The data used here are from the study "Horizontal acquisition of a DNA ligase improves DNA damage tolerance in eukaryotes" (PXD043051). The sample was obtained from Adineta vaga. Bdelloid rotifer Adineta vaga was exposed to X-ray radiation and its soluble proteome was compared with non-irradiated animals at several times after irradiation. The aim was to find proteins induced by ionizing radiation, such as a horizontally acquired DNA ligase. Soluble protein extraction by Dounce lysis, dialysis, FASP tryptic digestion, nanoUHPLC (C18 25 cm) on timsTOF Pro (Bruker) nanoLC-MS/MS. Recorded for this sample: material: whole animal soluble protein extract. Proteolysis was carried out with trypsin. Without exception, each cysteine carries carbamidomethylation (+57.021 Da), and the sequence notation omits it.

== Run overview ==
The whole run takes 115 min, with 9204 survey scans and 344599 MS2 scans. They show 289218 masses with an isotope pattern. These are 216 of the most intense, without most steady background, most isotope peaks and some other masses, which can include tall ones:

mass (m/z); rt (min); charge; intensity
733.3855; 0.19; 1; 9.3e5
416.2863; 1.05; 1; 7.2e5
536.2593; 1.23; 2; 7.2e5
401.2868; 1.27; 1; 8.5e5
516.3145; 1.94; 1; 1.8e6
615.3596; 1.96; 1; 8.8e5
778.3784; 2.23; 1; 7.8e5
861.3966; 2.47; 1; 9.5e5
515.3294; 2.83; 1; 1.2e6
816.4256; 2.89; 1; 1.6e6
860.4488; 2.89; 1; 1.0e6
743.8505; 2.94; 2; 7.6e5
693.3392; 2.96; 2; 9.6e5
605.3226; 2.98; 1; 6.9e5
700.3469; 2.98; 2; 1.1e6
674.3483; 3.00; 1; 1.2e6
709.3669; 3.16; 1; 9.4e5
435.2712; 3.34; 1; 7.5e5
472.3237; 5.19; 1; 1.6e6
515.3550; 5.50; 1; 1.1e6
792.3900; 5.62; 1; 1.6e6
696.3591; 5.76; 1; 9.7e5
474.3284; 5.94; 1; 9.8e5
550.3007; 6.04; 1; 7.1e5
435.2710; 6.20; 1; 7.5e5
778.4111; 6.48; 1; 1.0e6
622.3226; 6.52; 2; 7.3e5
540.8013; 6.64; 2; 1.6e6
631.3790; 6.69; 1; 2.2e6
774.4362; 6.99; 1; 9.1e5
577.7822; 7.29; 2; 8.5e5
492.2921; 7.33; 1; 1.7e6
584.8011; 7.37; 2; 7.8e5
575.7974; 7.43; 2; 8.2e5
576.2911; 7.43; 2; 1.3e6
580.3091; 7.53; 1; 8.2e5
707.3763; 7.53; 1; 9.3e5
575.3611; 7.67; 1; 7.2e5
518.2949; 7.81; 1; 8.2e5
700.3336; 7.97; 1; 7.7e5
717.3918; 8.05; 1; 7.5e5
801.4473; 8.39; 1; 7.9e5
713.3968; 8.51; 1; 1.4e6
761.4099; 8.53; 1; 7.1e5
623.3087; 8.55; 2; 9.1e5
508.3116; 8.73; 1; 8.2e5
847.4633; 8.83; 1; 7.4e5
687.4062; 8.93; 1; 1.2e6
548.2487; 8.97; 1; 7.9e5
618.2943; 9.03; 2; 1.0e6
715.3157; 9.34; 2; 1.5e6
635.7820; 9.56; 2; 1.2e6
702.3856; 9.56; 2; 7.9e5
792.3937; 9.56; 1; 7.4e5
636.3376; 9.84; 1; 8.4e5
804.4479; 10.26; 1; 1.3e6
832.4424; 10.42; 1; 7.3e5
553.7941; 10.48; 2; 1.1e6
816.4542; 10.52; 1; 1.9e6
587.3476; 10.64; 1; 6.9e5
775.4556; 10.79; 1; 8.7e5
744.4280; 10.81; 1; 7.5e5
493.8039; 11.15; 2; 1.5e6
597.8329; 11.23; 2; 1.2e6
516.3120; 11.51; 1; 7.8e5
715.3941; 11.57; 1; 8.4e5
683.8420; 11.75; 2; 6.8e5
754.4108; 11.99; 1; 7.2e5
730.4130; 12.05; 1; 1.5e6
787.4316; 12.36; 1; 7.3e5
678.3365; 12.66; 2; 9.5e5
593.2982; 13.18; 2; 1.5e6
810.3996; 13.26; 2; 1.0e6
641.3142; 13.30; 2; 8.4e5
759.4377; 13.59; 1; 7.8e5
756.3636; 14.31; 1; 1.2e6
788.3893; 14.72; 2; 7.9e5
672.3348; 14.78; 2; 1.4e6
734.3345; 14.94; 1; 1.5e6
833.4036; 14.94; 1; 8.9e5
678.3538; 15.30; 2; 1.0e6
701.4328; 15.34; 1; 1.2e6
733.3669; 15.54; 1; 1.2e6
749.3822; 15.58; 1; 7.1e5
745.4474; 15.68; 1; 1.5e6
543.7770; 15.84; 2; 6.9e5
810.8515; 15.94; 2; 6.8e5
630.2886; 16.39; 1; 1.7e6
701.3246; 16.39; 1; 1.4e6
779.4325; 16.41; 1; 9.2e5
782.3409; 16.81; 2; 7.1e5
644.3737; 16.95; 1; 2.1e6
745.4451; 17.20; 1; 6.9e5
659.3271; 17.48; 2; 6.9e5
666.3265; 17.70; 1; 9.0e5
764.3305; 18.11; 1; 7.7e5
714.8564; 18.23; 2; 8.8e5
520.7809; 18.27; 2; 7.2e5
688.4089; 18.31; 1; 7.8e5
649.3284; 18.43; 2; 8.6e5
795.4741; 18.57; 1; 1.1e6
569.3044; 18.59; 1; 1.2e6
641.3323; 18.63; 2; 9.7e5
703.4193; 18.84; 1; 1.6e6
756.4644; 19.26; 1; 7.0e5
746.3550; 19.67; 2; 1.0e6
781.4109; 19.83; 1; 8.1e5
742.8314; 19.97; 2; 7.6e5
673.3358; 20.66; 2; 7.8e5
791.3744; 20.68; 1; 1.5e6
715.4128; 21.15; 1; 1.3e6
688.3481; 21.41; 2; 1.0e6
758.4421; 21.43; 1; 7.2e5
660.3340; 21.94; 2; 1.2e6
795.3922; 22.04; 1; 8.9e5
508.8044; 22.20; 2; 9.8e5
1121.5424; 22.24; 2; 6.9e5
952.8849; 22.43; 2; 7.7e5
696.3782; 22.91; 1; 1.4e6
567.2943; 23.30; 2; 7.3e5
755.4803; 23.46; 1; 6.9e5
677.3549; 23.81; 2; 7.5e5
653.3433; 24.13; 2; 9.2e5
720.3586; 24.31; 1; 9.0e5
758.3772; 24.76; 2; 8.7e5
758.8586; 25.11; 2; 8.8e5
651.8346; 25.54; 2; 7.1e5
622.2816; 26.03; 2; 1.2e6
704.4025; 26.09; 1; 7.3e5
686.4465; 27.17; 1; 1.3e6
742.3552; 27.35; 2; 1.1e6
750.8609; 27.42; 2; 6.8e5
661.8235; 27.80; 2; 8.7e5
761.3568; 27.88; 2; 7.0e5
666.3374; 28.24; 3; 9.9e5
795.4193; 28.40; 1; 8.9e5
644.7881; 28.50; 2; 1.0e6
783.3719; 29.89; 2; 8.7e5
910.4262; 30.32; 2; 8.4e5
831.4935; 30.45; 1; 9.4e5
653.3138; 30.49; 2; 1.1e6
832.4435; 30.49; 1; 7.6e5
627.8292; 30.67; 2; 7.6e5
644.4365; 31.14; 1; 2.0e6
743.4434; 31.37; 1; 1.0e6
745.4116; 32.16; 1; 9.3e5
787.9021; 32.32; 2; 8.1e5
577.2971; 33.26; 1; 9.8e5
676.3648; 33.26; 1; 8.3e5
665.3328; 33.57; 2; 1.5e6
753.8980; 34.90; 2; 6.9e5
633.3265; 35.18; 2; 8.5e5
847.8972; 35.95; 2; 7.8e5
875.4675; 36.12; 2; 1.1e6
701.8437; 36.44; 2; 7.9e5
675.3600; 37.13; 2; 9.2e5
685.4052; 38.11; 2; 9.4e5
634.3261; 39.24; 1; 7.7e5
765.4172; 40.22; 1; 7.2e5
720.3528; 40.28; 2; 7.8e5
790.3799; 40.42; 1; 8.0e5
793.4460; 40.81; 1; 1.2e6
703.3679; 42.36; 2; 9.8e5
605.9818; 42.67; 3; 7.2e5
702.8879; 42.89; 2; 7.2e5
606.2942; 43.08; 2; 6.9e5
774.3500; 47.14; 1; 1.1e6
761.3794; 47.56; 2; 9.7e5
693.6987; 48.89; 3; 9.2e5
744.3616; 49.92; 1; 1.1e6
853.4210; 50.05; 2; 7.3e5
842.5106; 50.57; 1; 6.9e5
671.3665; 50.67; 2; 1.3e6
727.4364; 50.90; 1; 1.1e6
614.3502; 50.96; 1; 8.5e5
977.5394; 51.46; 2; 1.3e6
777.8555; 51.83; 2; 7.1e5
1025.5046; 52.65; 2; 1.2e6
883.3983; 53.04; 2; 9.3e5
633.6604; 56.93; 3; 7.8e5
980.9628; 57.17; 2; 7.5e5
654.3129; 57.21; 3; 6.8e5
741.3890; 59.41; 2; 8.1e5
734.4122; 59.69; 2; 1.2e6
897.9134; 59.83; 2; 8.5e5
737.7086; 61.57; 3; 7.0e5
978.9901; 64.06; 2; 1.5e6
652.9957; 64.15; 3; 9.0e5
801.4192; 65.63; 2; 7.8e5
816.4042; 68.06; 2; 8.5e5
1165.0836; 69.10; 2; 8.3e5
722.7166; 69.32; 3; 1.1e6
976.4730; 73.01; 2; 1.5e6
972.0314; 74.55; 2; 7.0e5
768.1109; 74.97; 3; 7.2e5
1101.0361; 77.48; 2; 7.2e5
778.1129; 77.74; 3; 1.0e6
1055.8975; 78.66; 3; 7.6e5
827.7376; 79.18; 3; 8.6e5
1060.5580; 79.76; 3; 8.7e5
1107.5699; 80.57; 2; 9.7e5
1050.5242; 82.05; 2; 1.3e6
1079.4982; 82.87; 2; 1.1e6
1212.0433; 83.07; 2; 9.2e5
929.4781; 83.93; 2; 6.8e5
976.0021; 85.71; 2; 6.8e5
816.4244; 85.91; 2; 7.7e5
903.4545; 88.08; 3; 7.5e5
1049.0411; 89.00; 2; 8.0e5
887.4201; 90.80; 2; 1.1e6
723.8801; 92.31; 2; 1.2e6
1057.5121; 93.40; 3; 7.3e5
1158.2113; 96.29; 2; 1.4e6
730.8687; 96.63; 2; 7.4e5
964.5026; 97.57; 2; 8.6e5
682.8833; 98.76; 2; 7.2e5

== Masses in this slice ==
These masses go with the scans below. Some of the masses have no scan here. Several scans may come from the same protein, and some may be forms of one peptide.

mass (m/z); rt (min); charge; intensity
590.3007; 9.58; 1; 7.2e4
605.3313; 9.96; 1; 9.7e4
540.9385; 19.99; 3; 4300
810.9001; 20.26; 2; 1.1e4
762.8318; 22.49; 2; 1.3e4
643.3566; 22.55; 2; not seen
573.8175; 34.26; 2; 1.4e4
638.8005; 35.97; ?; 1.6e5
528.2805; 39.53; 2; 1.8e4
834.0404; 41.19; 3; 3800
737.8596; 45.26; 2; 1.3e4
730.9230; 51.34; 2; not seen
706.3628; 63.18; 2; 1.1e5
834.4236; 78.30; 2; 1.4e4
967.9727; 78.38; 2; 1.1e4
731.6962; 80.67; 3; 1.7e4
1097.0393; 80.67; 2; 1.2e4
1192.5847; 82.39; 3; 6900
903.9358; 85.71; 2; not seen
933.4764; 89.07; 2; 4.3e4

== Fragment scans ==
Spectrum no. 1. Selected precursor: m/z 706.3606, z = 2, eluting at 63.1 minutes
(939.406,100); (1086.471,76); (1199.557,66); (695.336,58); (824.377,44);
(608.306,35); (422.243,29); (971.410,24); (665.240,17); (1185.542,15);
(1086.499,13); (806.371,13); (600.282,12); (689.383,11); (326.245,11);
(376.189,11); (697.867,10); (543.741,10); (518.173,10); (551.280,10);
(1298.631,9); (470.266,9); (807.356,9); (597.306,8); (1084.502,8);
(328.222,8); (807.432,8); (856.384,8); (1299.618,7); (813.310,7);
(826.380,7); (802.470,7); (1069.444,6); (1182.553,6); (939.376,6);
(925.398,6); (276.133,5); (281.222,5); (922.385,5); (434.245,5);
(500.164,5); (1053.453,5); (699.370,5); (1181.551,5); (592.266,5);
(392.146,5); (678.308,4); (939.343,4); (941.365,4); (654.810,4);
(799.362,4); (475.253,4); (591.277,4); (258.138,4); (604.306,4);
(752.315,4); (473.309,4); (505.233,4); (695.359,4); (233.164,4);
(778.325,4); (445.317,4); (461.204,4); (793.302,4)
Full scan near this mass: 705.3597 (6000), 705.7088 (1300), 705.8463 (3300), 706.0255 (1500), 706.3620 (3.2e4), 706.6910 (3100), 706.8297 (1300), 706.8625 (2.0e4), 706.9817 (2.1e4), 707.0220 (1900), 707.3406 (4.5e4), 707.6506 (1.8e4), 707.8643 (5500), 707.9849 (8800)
Annotation:
m/z 434.25: y3+
m/z 597.31: y4+
m/z 799.36: y6+
m/z 856.38: y7+
m/z 971.41: y8+
m/z 1084.50: y9+
m/z 1185.54: y10+
m/z 1298.63: y11+
m/z 328.22: b3+
Rank 1: ILTIDGSDYWTK [90%]
Source protein: Ubiquitin-activating enzyme E1 C-terminal domain-containing protein (EDS130_LOCUS10595, A0A814ATY5, Adineta ricciae)

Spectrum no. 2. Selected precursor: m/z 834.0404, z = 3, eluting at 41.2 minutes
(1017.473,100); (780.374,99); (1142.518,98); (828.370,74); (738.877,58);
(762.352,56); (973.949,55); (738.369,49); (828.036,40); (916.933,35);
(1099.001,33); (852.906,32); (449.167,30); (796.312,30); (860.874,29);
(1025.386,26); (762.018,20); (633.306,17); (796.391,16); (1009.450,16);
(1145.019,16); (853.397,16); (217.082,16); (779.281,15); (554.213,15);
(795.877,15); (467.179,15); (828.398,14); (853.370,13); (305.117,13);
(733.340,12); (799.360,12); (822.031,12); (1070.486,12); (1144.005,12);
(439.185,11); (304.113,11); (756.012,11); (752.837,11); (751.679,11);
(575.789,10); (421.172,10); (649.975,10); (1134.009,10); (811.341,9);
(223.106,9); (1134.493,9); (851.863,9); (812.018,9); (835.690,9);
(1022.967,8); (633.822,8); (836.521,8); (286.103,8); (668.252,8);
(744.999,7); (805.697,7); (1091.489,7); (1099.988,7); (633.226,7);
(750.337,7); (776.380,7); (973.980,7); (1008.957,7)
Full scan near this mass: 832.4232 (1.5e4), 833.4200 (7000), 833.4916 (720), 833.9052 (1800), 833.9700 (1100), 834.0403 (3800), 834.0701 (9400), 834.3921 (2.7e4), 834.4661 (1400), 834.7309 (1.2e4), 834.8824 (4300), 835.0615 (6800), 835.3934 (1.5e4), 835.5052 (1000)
Annotation:
m/z 780.37: y6+
m/z 575.79: y9++
m/z 633.31: y10++
m/z 738.37: y12++
m/z 795.88: y13++
m/z 852.91: y14++
m/z 916.93: y15++
m/z 973.95: y16++
m/z 1017.47: y17++
m/z 1099.00: y18++
m/z 1142.52: y19++
m/z 762.02: y19+++
m/z 217.08: b2+
m/z 304.11: b3+
m/z 467.18: b4+
m/z 554.21: b5+
m/z 668.25: b6+
m/z 796.31: b7+
m/z 1025.39: b9+
m/z 811.34: b14++
m/z 860.87: b15++
m/z 1008.96: y17-NH3++
m/z 1134.01: y19-NH3++
m/z 286.10: b3-H2O+
m/z 449.17: b4-H2O+
m/z 779.28: b7-NH3+
m/z 851.86: b15-H2O++
m/z 439.19: a4+
m/z 828.04: precursor-H2O+++
m/z 828.37: precursor-NH3+++
m/z 1009.45: y17-NH3++ isotope
Rank 1: SESYSNQNDPIDRDVPYCNVK [99%]
Source protein: Ubiquitin-activating enzyme E1 C-terminal domain-containing protein (EDS130_LOCUS10595, A0A814ATY5, Adineta ricciae)

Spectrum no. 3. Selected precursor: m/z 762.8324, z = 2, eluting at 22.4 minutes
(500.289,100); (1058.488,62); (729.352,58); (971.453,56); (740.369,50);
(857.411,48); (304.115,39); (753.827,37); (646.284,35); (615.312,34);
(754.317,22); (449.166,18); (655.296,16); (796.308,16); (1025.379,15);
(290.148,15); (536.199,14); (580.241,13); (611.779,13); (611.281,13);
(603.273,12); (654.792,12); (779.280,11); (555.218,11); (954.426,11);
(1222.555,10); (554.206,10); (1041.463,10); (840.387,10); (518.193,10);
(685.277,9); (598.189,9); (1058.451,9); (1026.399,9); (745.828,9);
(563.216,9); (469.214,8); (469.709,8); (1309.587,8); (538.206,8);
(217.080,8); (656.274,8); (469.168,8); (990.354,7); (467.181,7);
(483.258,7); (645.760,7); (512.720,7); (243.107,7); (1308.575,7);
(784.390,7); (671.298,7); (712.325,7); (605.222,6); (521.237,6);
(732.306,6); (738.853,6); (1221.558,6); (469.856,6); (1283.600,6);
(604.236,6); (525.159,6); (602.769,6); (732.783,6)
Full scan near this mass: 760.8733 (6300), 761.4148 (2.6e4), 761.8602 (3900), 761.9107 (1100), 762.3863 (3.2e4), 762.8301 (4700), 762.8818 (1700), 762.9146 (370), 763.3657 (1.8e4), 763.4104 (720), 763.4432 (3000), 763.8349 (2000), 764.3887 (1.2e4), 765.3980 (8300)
Compared with scan 2, the neutral mass is about 975.45 Da lighter. Recurring here: that scan's b2+, b3+, b4+, b5+, b7+ and b9+. Shifted by that mass, divided by the ion's charge: scan 2's y18++ to 611.28 (y10++ here), y19++ to 654.79 (y11++ here).
Annotation:
m/z 290.15: y2+
m/z 500.29: y4+
m/z 615.31: y5+
m/z 729.35: y6+
m/z 857.41: y7+
m/z 971.45: y8+
m/z 1058.49: y9+
m/z 1221.56: y10+
m/z 611.28: y10++
m/z 1308.58: y11+
m/z 654.79: y11++
m/z 217.08: b2+
m/z 304.12: b3+
m/z 467.18: b4+
m/z 554.21: b5+
m/z 796.31: b7+
m/z 1025.38: b9+
m/z 483.26: y4-NH3+
m/z 712.33: y6-NH3+
m/z 840.39: y7-NH3+
m/z 954.43: y8-NH3+
m/z 1041.46: y9-NH3+
m/z 521.24: y9-NH3++
m/z 602.77: y10-NH3++
m/z 646.28: y11-NH3++
m/z 449.17: b4-H2O+
m/z 536.20: b5-H2O+
m/z 779.28: b7-NH3+
m/z 753.83: precursor-H2O++
m/z 754.32: precursor-NH3++
m/z 243.11: internal NQ
m/z 611.78: y10++ isotope
m/z 655.30: y11++ isotope
m/z 1309.59: y11+ isotope
Rank 1: SESYSNQNDPIDR [99%]
Source protein: Ubiquitin-activating enzyme E1 C-terminal domain-containing protein (EDS130_LOCUS10595, A0A814ATY5, Adineta ricciae)

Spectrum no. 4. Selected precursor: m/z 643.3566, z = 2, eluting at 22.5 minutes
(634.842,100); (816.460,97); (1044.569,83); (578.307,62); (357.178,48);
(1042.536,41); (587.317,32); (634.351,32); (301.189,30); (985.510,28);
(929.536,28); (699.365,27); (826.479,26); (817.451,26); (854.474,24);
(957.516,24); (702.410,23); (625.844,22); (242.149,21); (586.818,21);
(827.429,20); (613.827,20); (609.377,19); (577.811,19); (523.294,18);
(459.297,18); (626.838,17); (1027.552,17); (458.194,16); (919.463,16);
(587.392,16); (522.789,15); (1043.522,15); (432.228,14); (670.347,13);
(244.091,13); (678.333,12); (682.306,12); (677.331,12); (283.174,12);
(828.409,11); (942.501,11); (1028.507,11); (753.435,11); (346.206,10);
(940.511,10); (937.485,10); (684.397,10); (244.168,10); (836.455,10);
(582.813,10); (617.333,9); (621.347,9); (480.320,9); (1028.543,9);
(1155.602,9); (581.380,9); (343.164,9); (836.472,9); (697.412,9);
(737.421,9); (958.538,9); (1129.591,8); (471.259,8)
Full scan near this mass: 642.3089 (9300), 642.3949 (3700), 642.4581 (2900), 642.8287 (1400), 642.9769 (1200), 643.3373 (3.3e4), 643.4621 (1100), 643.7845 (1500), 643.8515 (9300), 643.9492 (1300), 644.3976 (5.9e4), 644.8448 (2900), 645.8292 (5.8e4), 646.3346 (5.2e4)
Annotation:
m/z 244.17: y2+
m/z 301.19: y3+
m/z 432.23: y4+
m/z 677.33: y7+
m/z 919.46: y9+
m/z 1129.59: y11+
m/z 480.32: b4+
m/z 609.38: b5+
m/z 753.44: b7+
m/z 854.47: b8+
m/z 985.51: b9+
m/z 1042.54: b10+
m/z 836.46: b8-H2O+
m/z 581.38: a5+
m/z 826.48: a8+
m/z 957.52: a9+
m/z 634.35: precursor-H2O++
m/z 634.84: precursor-NH3++
Rank 1: RPLIESGTMGPK [95%]
Source protein: Ubiquitin-activating enzyme E1 C-terminal domain-containing protein (EDS130_LOCUS10595, A0A814ATY5, Adineta ricciae)
Likely also present: LQDLNDKLQAK (2+), giving b2+ 242.15, b3+ 357.18, y4+ 459.30, y5+ 587.39, y7+ 816.46, b7+ 827.43, b8+ 940.51, y9+ 1044.57

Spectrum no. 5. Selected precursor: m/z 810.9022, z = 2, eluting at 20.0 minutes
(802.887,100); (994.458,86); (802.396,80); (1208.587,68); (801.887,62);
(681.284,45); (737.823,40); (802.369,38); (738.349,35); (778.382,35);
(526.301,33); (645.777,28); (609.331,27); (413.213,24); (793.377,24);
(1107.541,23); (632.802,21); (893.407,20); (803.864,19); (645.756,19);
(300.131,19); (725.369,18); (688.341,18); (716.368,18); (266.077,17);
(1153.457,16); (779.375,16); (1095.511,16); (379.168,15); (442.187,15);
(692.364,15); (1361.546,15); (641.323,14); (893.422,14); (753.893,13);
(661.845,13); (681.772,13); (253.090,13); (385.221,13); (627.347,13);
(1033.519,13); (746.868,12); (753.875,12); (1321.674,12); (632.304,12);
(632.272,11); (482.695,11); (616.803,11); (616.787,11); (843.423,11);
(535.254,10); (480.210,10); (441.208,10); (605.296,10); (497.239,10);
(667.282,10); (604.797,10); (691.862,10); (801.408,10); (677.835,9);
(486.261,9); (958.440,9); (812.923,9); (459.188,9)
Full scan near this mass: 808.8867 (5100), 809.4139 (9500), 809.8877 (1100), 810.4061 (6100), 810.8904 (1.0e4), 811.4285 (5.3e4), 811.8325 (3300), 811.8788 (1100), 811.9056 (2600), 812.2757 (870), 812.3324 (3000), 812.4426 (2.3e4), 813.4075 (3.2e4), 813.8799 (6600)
Annotation:
m/z 526.30: y4+
m/z 641.32: y5+
m/z 778.38: y6+
m/z 893.41: y7+
m/z 994.46: y8+
m/z 1107.54: y9+
m/z 1208.59: y10+
m/z 604.80: y10++
m/z 1321.67: y11+
m/z 725.37: y12++
m/z 753.88: y13++
m/z 300.13: b3+
m/z 413.21: b4+
m/z 627.35: b6+
m/z 843.42: b8+
m/z 1095.51: b10+
m/z 616.79: b11++
m/z 716.37: y12-H2O++
m/z 497.24: b5-NH3+
m/z 609.33: b6-H2O+
m/z 385.22: a4+
m/z 801.89: precursor-H2O++
m/z 802.40: precursor-NH3++
m/z 605.30: y10++ isotope
Rank 1: NGQITITDHDHIEK [99%]
Source protein: Ubiquitin-activating enzyme E1 C-terminal domain-containing protein (EDS130_LOCUS10595, A0A814ATY5, Adineta ricciae)

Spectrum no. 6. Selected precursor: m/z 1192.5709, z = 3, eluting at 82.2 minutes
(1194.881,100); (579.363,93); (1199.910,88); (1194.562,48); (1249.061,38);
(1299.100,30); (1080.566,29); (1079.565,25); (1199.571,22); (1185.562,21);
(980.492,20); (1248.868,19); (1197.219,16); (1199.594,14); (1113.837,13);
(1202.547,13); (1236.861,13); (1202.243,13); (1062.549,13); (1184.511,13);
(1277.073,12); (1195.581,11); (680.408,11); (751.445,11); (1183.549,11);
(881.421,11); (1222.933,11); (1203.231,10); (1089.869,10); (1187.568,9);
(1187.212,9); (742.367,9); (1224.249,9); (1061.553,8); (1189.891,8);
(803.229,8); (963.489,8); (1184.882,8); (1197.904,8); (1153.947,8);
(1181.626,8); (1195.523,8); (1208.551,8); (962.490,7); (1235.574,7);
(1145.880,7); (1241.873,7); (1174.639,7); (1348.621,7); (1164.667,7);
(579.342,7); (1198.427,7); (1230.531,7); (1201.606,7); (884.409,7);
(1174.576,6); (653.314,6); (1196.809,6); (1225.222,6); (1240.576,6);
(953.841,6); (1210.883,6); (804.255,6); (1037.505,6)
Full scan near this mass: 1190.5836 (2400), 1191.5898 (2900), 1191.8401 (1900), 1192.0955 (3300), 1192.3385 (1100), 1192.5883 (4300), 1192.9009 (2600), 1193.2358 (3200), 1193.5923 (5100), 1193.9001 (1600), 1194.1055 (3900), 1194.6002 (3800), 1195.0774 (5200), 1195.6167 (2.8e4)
Annotation:
m/z 579.36: y5+
m/z 680.41: y6+
m/z 751.45: y7+
m/z 963.49: b9+
m/z 1062.55: b10+
Rank 1: ANVTYSDLVVLPDDNDM(+15.99)DVQTDGNSEATPPPIR isolated at M+1 [40%]; else ANVTYSDLVVLP(+15.99)DDNDMDVQTDGNSEATPPPIR isolated at M+1 [10%]; else ANVTYSDLVVLPDDNDM(+15.99)DVQTDGN(+0.98)SEATPPPIR [5%]
Source protein: a variant or close relative of Ubiquitin-activating enzyme E1 C-terminal domain-containing protein (EDS130_LOCUS10595, A0A814ATY5, Adineta ricciae), if the peptide is right

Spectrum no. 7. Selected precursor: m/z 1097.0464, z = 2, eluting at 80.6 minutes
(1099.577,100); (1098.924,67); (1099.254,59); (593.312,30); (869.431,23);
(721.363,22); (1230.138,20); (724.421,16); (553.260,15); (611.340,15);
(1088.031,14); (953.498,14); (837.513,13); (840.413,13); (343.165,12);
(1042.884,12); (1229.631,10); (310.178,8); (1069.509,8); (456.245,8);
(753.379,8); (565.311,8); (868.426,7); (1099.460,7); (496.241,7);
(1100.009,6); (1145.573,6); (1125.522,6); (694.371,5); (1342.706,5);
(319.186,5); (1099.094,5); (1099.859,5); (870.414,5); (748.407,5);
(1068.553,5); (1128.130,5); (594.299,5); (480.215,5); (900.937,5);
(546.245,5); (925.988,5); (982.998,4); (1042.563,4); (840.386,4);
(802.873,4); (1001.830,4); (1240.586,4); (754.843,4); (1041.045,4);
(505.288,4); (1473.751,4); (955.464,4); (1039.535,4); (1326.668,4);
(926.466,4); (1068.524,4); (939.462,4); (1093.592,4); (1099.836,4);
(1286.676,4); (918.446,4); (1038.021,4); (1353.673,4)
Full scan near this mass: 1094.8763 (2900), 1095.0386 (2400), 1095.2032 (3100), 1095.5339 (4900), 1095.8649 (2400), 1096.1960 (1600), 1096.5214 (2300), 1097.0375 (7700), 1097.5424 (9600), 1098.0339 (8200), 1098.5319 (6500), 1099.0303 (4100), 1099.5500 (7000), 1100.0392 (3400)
Annotation:
m/z 310.18: y2+
m/z 496.24: y4+
m/z 553.26: y5+
m/z 753.38: y7+
m/z 840.41: y8+
m/z 953.50: y9+
m/z 1068.52: y10+
m/z 1125.52: y11+
m/z 869.43: y16++
m/z 983.00: y18++
m/z 1039.54: y19++
m/z 343.17: b3+
m/z 456.25: b4+
m/z 593.31: b5+
m/z 721.36: b6+
m/z 868.43: b7+
m/z 955.46: b8+
m/z 1068.55: b9+
m/z 1240.59: b11+
m/z 1353.67: b12+
m/z 565.31: a5+
m/z 1088.03: precursor-H2O++
Rank 1: DLNIHQFSIGDISSLGGEYK [99%]
Source protein: a variant or close relative of Ubiquitin-activating enzyme E1 C-terminal domain-containing protein (EDS130_LOCUS10595, A0A814ATY5, Adineta ricciae)

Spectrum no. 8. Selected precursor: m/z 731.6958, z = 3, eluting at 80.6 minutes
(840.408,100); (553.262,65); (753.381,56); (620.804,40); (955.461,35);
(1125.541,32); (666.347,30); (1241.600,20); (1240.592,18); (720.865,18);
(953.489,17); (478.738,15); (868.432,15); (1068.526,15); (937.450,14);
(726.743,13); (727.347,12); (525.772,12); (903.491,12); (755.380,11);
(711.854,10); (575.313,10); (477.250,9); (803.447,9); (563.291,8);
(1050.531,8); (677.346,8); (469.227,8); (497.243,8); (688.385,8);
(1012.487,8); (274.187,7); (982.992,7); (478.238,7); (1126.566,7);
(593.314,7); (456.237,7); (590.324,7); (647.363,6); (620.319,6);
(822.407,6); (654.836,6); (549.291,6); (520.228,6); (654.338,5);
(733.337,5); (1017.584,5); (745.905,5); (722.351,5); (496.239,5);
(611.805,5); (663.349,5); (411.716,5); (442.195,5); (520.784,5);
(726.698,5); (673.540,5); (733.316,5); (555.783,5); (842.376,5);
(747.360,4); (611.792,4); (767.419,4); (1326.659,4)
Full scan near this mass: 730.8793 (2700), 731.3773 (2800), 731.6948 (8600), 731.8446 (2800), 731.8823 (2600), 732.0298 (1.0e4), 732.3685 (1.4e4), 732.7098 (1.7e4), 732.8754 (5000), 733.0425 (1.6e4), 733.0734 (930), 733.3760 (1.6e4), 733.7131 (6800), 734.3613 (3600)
Same neutral mass as scan 7, in a different charge state and at about the same time. Shared peaks include scan 7's y4+, y5+, y7+, y8+, y9+, y10+, y11+ and y18++.
Annotation:
m/z 496.24: y4+
m/z 553.26: y5+
m/z 666.35: y6+
m/z 753.38: y7+
m/z 840.41: y8+
m/z 953.49: y9+
m/z 477.25: y9++
m/z 1068.53: y10+
m/z 1125.54: y11+
m/z 982.99: y18++
m/z 456.24: b4+
m/z 593.31: b5+
m/z 868.43: b7+
m/z 955.46: b8+
m/z 478.24: b8++
m/z 563.29: b10++
m/z 1240.59: b11+
m/z 620.80: b11++
m/z 677.35: b12++
m/z 720.87: b13++
m/z 822.41: y8-H2O+
m/z 654.34: y13-H2O++
m/z 937.45: b8-H2O+
m/z 469.23: b8-H2O++
m/z 1050.53: b9-H2O+
m/z 525.77: b9-H2O++
m/z 611.79: b11-H2O++
m/z 711.85: b13-H2O++
m/z 755.38: b14-H2O++
m/z 654.84: y13-H2O++ isotope
m/z 1241.60: b11+ isotope
Rank 1: DLNIHQFSIGDISSLGGEYK [99%]
Source protein: a variant or close relative of Ubiquitin-activating enzyme E1 C-terminal domain-containing protein (EDS130_LOCUS10595, A0A814ATY5, Adineta ricciae)

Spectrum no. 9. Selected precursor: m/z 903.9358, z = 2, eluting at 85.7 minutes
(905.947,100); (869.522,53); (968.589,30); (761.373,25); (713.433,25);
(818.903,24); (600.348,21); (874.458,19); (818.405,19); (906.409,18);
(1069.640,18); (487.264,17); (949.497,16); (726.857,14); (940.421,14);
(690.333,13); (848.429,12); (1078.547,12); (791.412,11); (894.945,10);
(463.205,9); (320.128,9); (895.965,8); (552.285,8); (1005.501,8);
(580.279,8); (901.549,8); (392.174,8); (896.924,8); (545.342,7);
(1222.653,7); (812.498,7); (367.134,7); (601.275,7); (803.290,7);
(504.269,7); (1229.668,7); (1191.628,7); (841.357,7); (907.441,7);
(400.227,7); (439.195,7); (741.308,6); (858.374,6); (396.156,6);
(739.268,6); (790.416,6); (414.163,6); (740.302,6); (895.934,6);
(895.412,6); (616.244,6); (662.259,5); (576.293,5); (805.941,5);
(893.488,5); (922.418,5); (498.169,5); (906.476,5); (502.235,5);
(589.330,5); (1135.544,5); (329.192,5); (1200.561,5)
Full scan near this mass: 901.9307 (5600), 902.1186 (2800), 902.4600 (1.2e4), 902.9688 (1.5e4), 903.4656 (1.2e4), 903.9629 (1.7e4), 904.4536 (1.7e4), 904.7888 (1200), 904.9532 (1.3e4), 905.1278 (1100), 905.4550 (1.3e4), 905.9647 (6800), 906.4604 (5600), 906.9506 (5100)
Annotation:
m/z 504.27: y4+
m/z 949.50: y8+
m/z 1078.55: y9+
m/z 1191.63: y10+
m/z 818.41: y14++
m/z 616.24: b6+
m/z 858.37: b8+
m/z 761.37: y13-NH3++
m/z 498.17: b5-NH3+
m/z 818.90: y14++ isotope
Rank 1: GNPDMTLEGFIQEVEK [90%]
Source protein: Ubiquitin-activating enzyme E1 C-terminal domain-containing protein (EDS130_LOCUS10595, A0A814ATY5, Adineta ricciae)

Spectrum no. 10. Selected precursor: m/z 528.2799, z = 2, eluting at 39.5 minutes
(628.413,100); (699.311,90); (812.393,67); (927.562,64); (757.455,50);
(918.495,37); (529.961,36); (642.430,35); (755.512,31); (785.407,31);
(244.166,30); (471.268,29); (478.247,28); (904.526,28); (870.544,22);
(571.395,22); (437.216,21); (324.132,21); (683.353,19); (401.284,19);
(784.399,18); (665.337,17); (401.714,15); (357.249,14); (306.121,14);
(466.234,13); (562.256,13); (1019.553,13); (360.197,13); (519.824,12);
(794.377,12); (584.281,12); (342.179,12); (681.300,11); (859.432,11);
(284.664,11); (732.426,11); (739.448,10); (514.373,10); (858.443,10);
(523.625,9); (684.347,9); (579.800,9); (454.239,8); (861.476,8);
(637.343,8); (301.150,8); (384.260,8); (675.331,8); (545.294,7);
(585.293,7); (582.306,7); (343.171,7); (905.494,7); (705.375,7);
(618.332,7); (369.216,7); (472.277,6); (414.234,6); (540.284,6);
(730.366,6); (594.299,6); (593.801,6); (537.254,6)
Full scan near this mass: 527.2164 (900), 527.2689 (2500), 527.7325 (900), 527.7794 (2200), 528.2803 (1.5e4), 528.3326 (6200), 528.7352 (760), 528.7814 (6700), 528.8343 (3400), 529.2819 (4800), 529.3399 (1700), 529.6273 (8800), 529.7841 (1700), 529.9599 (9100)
Annotation:
m/z 244.17: y2+
m/z 357.25: y3+
m/z 472.28: y4+
m/z 732.43: y6+
m/z 861.48: y7+
m/z 918.50: y8+
m/z 324.13: b3+
m/z 437.22: b4+
m/z 584.28: b5+
m/z 699.31: b6+
m/z 812.39: b7+
m/z 306.12: b3-H2O+
m/z 681.30: b6-H2O+
m/z 794.38: b7-H2O+
m/z 784.40: a7+
Rank 1: HGEIFDLPK [99%]
Source protein: N-acetylphosphatidylethanolamine-hydrolyzing phospholipase D (EDS130_LOCUS32682, A0A814UZ32, Adineta ricciae)
Likely also present: KGDIIQILR (2+), giving b3+ 301.15, y3+ 401.28, b4+ 414.23, y5+ 642.43, y6+ 755.51, y7+ 870.54, y8+ 927.56

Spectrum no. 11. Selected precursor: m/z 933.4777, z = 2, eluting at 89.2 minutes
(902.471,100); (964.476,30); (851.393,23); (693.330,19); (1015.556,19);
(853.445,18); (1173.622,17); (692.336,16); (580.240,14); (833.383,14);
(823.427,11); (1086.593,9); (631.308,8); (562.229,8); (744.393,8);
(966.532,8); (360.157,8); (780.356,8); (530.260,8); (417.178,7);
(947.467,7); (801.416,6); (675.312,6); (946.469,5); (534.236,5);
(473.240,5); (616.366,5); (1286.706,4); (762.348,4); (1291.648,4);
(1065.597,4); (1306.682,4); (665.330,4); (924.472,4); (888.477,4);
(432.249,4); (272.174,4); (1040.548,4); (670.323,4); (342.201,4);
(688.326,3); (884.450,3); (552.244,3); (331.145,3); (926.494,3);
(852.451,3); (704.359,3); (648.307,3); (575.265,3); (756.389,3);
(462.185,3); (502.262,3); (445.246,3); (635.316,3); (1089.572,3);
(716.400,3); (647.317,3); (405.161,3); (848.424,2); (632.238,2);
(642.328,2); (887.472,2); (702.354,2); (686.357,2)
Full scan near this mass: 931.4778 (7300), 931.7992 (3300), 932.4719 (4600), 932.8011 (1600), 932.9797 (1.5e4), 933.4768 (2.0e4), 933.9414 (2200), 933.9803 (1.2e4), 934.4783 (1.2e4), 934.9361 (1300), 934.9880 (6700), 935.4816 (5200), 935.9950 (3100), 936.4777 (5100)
Annotation:
m/z 272.17: y2+
m/z 635.32: y5+
m/z 692.34: y6+
m/z 902.47: y8+
m/z 1015.56: y9+
m/z 1086.59: y10+
m/z 1173.62: y11+
m/z 1286.71: y12+
m/z 823.43: y15++
m/z 580.24: b5+
m/z 693.33: b6+
m/z 780.36: b7+
m/z 851.39: b8+
m/z 964.48: b9+
m/z 562.23: b5-H2O+
m/z 675.31: b6-H2O+
m/z 762.35: b7-H2O+
m/z 833.38: b8-H2O+
m/z 946.47: b9-H2O+
m/z 552.24: a5+
m/z 665.33: a6+
m/z 924.47: precursor-H2O++
m/z 360.16: internal PFD
m/z 417.18: internal GPFD
m/z 473.24: internal PFDL
m/z 502.26: internal PIGAY
m/z 631.31: internal PFDLSA
Rank 1: YGPFDLSAIPIGAYEPR [99%]
Source protein: N-acetylphosphatidylethanolamine-hydrolyzing phospholipase D (EDS130_LOCUS32682, A0A814UZ32, Adineta ricciae)

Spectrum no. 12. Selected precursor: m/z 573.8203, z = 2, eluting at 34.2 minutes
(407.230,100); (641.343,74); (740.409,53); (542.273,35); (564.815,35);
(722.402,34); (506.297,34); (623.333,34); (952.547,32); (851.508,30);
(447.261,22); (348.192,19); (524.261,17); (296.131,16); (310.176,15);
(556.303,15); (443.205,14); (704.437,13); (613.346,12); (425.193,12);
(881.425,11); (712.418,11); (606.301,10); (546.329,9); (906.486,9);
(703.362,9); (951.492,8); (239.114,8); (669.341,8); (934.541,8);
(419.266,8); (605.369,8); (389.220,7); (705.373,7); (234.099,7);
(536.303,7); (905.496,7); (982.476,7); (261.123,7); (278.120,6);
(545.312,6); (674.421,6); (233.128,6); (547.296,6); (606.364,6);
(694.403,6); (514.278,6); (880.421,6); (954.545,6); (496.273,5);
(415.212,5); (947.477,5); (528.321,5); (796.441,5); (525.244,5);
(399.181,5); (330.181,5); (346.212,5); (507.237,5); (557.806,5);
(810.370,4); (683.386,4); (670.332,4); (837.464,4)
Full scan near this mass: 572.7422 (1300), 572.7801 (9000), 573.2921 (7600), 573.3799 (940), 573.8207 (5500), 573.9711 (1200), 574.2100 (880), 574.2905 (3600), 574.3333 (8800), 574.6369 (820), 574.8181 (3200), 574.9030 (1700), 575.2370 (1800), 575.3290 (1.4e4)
Annotation:
m/z 310.18: y2+
m/z 407.23: y3+
m/z 506.30: y4+
m/z 605.37: y5+
m/z 704.44: y6+
m/z 851.51: y7+
m/z 952.55: y8+
m/z 545.31: y9++
m/z 296.13: b3+
m/z 443.21: b4+
m/z 542.27: b5+
m/z 641.34: b6+
m/z 740.41: b7+
m/z 837.46: b8+
m/z 389.22: y3-H2O+
m/z 934.54: y8-H2O+
m/z 536.30: y9-H2O++
m/z 278.12: b3-H2O+
m/z 425.19: b4-H2O+
m/z 524.26: b5-H2O+
m/z 623.33: b6-H2O+
m/z 722.40: b7-H2O+
m/z 415.21: a4+
m/z 514.28: a5+
m/z 613.35: a6+
m/z 712.42: a7+
m/z 564.82: precursor-H2O++
m/z 233.13: internal PY-CO
m/z 239.11: internal HT
m/z 261.12: internal PY
m/z 330.18: internal TFV-H2O
m/z 346.21: internal FVV
m/z 348.19: internal TFV
m/z 447.26: internal TFVV
Rank 1: GHTFVVVPYK [99%]
Source protein: Ubiquitin-activating enzyme E1 C-terminal domain-containing protein (EDS130_LOCUS10595, A0A814ATY5, Adineta ricciae)

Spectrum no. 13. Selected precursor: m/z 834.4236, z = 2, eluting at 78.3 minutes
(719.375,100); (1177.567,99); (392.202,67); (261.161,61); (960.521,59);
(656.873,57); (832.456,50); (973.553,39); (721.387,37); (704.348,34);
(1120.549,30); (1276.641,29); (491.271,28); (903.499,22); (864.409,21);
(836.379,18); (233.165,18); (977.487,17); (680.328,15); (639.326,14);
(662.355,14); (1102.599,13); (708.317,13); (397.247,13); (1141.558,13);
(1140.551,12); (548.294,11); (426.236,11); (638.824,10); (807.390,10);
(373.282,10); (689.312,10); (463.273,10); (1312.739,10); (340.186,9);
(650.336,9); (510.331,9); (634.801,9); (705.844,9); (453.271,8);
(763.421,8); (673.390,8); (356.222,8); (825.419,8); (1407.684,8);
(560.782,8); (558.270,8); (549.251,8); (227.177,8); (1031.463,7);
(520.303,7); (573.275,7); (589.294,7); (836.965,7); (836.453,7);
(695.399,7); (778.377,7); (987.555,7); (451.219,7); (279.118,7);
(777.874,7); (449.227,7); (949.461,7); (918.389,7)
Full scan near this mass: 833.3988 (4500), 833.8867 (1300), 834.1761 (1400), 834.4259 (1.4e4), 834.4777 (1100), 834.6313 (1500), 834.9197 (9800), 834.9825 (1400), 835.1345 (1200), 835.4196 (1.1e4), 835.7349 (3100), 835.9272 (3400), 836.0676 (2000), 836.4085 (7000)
Annotation:
m/z 373.28: y3+
m/z 662.36: y5+
m/z 719.38: y6+
m/z 832.46: y7+
m/z 903.50: y8+
m/z 960.52: y9+
m/z 1120.55: y10+
m/z 560.78: y10++
m/z 1177.57: y11+
m/z 589.29: y11++
m/z 1276.64: y12+
m/z 638.82: y12++
m/z 1407.68: y13+
m/z 704.35: y13++
m/z 777.87: y14++
m/z 261.16: b2+
m/z 392.20: b3+
m/z 491.27: b4+
m/z 548.29: b5+
m/z 708.32: b6+
m/z 836.38: b8+
m/z 949.46: b9+
m/z 233.17: a2+
m/z 463.27: a4+
m/z 680.33: a6+
m/z 825.42: precursor-H2O++
m/z 227.18: internal LL
m/z 279.12: internal FM
m/z 639.33: y12++ isotope
m/z 778.38: y14++ isotope
Rank 1: LFMVGCGAIGCELLK [99%]
Source protein: Ubiquitin-activating enzyme E1 C-terminal domain-containing protein (EDS130_LOCUS10595, A0A814ATY5, Adineta ricciae)

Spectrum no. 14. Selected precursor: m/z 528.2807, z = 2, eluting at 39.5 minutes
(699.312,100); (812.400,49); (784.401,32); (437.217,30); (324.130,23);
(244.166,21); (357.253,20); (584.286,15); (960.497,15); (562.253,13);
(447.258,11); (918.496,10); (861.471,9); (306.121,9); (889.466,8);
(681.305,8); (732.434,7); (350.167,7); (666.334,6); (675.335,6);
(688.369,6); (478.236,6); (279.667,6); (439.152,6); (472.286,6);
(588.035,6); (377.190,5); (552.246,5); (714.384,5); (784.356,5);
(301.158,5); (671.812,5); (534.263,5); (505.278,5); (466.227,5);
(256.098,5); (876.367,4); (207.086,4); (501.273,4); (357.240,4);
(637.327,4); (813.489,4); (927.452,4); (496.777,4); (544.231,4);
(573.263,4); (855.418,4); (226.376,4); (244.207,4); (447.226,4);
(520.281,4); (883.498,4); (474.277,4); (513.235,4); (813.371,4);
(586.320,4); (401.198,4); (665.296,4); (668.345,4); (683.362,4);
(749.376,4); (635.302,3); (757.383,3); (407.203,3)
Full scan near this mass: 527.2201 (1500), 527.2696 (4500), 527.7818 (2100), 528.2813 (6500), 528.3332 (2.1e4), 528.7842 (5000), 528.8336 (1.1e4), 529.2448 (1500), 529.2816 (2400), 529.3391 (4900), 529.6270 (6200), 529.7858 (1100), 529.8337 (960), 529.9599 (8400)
Same precursor as scan 10 and at about the same time. Recurring here: that scan's b5+, b6+, b7+, y2+, y3+, y6+, y7+ and y8+.
Annotation:
m/z 244.17: y2+
m/z 357.25: y3+
m/z 732.43: y6+
m/z 861.47: y7+
m/z 918.50: y8+
m/z 324.13: b3+
m/z 437.22: b4+
m/z 584.29: b5+
m/z 699.31: b6+
m/z 812.40: b7+
m/z 306.12: b3-H2O+
m/z 681.31: b6-H2O+
m/z 784.40: a7+
m/z 447.23: internal GEIF
Rank 1: HGEIFDLPK [99%]
Source protein: N-acetylphosphatidylethanolamine-hydrolyzing phospholipase D (EDS130_LOCUS32682, A0A814UZ32, Adineta ricciae)

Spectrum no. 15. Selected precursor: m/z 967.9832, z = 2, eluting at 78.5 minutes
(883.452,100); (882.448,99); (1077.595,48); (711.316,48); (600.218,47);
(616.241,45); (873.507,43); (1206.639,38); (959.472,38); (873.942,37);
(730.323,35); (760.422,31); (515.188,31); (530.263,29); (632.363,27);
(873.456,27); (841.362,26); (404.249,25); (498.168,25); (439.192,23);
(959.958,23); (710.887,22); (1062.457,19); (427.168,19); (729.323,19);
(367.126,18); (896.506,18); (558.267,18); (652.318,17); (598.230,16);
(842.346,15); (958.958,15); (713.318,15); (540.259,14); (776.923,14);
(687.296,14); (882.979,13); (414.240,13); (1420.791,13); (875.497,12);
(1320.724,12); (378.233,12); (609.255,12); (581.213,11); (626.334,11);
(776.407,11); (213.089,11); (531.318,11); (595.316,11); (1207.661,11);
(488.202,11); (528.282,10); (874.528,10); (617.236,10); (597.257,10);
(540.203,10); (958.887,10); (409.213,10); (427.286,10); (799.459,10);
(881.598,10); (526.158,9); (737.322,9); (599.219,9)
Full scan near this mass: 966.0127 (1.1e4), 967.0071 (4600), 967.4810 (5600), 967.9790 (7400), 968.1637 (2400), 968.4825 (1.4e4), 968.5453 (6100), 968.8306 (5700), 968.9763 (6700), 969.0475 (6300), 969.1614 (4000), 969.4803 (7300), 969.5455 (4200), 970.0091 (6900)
Relative to scan 9, the neutral mass is about 128.09 Da heavier. Recurring here: scan 9's b6+. Moved by the same mass, divided by the ion's charge: scan 9's y4+ to 632.36 (y5+ here), y8+ to 1077.60 (y9+ here), y9+ to 1206.64 (y10+ here), y14++ to 882.45 (y15++ here).
Annotation:
m/z 404.25: y3+
m/z 632.36: y5+
m/z 760.42: y6+
m/z 873.51: y7+
m/z 1077.60: y9+
m/z 1206.64: y10+
m/z 710.89: y12++
m/z 776.41: y13++
m/z 882.45: y15++
m/z 515.19: b5+
m/z 616.24: b6+
m/z 729.32: b7+
m/z 1062.46: b10+
m/z 595.32: y10-NH3++
m/z 873.94: y15-NH3++
m/z 367.13: b4-NH3+
m/z 498.17: b5-NH3+
m/z 598.23: b6-H2O+
m/z 599.22: b6-NH3+
m/z 711.32: b7-H2O+
m/z 959.47: precursor-NH3++
m/z 213.09: internal PD
Rank 1: GNPDMTLEGFIQEVEKK [99%]
Source protein: Ubiquitin-activating enzyme E1 C-terminal domain-containing protein (EDS130_LOCUS10595, A0A814ATY5, Adineta ricciae)

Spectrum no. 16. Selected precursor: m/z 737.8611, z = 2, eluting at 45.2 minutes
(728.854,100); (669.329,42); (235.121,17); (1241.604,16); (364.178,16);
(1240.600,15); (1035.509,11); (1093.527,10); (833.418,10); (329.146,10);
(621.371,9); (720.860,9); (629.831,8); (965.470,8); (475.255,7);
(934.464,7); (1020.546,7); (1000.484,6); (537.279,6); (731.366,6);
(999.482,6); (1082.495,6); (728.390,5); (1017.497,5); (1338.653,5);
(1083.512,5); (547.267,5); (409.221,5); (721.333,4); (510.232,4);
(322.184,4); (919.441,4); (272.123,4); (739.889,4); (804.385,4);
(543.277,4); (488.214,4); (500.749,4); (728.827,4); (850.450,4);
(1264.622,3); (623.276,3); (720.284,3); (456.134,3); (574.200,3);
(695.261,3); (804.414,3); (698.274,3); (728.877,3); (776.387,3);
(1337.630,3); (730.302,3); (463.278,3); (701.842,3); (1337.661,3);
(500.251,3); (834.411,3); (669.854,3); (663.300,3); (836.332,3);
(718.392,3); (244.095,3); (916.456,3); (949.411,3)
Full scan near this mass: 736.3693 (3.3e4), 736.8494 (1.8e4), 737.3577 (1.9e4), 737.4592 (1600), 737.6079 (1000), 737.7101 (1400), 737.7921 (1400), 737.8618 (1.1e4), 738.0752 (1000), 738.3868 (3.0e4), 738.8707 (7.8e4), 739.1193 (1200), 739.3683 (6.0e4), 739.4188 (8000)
Annotation:
m/z 322.18: y2+
m/z 409.22: y3+
m/z 621.37: y5+
m/z 850.45: y7+
m/z 965.47: y8+
m/z 1093.53: y9+
m/z 547.27: y9++
m/z 1240.60: y10+
m/z 1337.66: y11+
m/z 669.33: y11++
m/z 235.12: b2+
m/z 718.39: y6-H2O+
m/z 833.42: y7-NH3+
m/z 364.18: b3-H2O+
m/z 836.33: b7-H2O+
m/z 949.41: b8-H2O+
m/z 728.85: precursor-H2O++
m/z 244.10: internal QD
m/z 488.21: internal PFQD
m/z 1241.60: y10+ isotope
Rank 1: HPFQDNDIVSFR [99%]
Source protein: Ubiquitin-activating enzyme E1 C-terminal domain-containing protein (EDS130_LOCUS10595, A0A814ATY5, Adineta ricciae)

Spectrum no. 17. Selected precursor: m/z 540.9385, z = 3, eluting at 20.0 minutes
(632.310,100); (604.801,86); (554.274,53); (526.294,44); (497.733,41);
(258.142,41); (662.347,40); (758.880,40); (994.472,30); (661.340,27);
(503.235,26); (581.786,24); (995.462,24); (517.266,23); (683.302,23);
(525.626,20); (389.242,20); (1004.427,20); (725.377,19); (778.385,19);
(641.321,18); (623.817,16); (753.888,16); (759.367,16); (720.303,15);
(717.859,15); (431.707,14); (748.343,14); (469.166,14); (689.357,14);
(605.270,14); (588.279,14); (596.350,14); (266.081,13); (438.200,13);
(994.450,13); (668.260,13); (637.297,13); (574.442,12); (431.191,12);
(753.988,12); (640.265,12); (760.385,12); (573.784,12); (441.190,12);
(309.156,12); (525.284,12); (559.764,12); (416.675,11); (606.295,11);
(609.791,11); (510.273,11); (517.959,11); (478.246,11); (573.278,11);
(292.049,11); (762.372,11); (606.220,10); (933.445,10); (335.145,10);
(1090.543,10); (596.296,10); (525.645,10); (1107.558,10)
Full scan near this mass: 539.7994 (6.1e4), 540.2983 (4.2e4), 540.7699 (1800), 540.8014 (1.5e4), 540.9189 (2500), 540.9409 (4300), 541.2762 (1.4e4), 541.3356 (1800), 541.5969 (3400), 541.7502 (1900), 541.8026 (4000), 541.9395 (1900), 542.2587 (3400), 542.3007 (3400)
The same neutral mass as scan 5, in a different charge state and at about the same time. The peaks in common include scan 5's y4+, y5+, y6+, y8+, y9+, y10++, y12++ and y13++.
Annotation:
m/z 389.24: y3+
m/z 526.29: y4+
m/z 641.32: y5+
m/z 778.39: y6+
m/z 994.45: y8+
m/z 497.73: y8++
m/z 1107.56: y9+
m/z 554.27: y9++
m/z 604.80: y10++
m/z 661.34: y11++
m/z 725.38: y12++
m/z 753.89: y13++
m/z 258.14: y2-H2O+
m/z 760.39: y6-H2O+
m/z 438.20: y7-H2O++
m/z 596.30: y10-NH3++
m/z 469.17: internal TDHD
m/z 503.24: internal HDHI
Rank 1: NGQITITDHDHIEK [99%]
Source protein: Ubiquitin-activating enzyme E1 C-terminal domain-containing protein (EDS130_LOCUS10595, A0A814ATY5, Adineta ricciae)

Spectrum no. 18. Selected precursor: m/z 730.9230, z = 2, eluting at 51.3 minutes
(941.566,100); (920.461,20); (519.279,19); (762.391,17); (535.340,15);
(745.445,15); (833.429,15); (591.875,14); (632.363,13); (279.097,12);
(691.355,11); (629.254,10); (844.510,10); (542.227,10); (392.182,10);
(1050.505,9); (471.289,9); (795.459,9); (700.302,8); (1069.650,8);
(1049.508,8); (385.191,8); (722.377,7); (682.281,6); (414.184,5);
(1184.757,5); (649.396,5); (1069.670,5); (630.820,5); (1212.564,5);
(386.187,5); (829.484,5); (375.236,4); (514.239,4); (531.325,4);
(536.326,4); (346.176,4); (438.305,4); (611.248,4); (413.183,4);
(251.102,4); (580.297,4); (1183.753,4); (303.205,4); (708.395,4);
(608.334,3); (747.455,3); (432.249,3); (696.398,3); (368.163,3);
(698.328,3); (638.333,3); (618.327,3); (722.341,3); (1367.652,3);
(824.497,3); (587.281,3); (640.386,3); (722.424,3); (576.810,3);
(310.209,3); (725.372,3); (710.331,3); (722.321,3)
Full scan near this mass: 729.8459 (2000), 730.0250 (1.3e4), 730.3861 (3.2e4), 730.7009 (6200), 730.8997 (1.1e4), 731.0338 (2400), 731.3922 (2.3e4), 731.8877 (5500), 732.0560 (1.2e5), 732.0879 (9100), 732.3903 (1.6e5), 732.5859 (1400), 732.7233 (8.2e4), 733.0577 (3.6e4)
Annotation:
m/z 303.21: y3+
m/z 432.25: y4+
m/z 519.28: y5+
m/z 632.36: y6+
m/z 745.45: y7+
m/z 844.51: y8+
m/z 941.57: y9+
m/z 471.29: y9++
m/z 1069.67: y10+
m/z 535.34: y10++
m/z 591.88: y11++
m/z 649.40: y12++
m/z 279.10: b2+
m/z 392.18: b3+
m/z 829.48: b7+
m/z 608.33: b11++
m/z 640.39: y12-H2O++
m/z 251.10: a2+
m/z 438.31: internal IKPV
Rank 1: YDIKPVLISEGVK [99%]
Source protein: Ubiquitin-activating enzyme E1 C-terminal domain-containing protein (EDS130_LOCUS10595, A0A814ATY5, Adineta ricciae)

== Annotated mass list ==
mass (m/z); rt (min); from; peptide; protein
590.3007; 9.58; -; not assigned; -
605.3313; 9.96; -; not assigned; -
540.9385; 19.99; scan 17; NGQITITDHDHIEK; Ubiquitin-activating enzyme E1 C-terminal domain-containing protein (A0A814ATY5)
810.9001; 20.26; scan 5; NGQITITDHDHIEK; Ubiquitin-activating enzyme E1 C-terminal domain-containing protein (A0A814ATY5)
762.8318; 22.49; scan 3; SESYSNQNDPIDR; Ubiquitin-activating enzyme E1 C-terminal domain-containing protein (A0A814ATY5)
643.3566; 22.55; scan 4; RPLIESGTMGPK; Ubiquitin-activating enzyme E1 C-terminal domain-containing protein (A0A814ATY5)
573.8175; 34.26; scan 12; GHTFVVVPYK; Ubiquitin-activating enzyme E1 C-terminal domain-containing protein (A0A814ATY5)
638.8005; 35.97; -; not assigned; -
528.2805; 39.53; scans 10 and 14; HGEIFDLPK; N-acetylphosphatidylethanolamine-hydrolyzing phospholipase D (A0A814UZ32)
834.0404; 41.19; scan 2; SESYSNQNDPIDRDVPYCNVK; Ubiquitin-activating enzyme E1 C-terminal domain-containing protein (A0A814ATY5)
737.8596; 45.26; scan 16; HPFQDNDIVSFR; Ubiquitin-activating enzyme E1 C-terminal domain-containing protein (A0A814ATY5)
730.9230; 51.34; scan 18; YDIKPVLISEGVK; Ubiquitin-activating enzyme E1 C-terminal domain-containing protein (A0A814ATY5)
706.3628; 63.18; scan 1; ILTIDGSDYWTK; Ubiquitin-activating enzyme E1 C-terminal domain-containing protein (A0A814ATY5)
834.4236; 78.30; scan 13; LFMVGCGAIGCELLK; Ubiquitin-activating enzyme E1 C-terminal domain-containing protein (A0A814ATY5)
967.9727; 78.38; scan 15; GNPDMTLEGFIQEVEKK; Ubiquitin-activating enzyme E1 C-terminal domain-containing protein (A0A814ATY5)
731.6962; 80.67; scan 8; DLNIHQFSIGDISSLGGEYK; a variant or close relative of Ubiquitin-activating enzyme E1 C-terminal domain-containing protein (A0A814ATY5)
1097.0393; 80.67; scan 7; DLNIHQFSIGDISSLGGEYK; a variant or close relative of Ubiquitin-activating enzyme E1 C-terminal domain-containing protein (A0A814ATY5)
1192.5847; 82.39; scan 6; ANVTYSDLVVLPDDNDM(+15.99)DVQTDGNSEATPPPIR isolated at M+1 (only a guess); a variant or close relative of Ubiquitin-activating enzyme E1 C-terminal domain-containing protein (A0A814ATY5), if the peptide is right
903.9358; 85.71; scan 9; GNPDMTLEGFIQEVEK; Ubiquitin-activating enzyme E1 C-terminal domain-containing protein (A0A814ATY5)
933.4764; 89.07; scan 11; YGPFDLSAIPIGAYEPR; N-acetylphosphatidylethanolamine-hydrolyzing phospholipase D (A0A814UZ32)

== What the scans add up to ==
- Scans 1, 2, 3, 4, 5, 7, 8, 9, 12, 13, 15, 16, 17 and 18: 12 peptides of Ubiquitin-activating enzyme E1 C-terminal domain-containing protein (EDS130_LOCUS10595, A0A814ATY5, Adineta ricciae) or of its close relatives. Scan 6 may belong here too.
- Scans 10, 11 and 14: 2 peptides of N-acetylphosphatidylethanolamine-hydrolyzing phospholipase D (EDS130_LOCUS32682, A0A814UZ32, Adineta ricciae). These scans cover residues 260-276 and 342-350 of its 352 residues.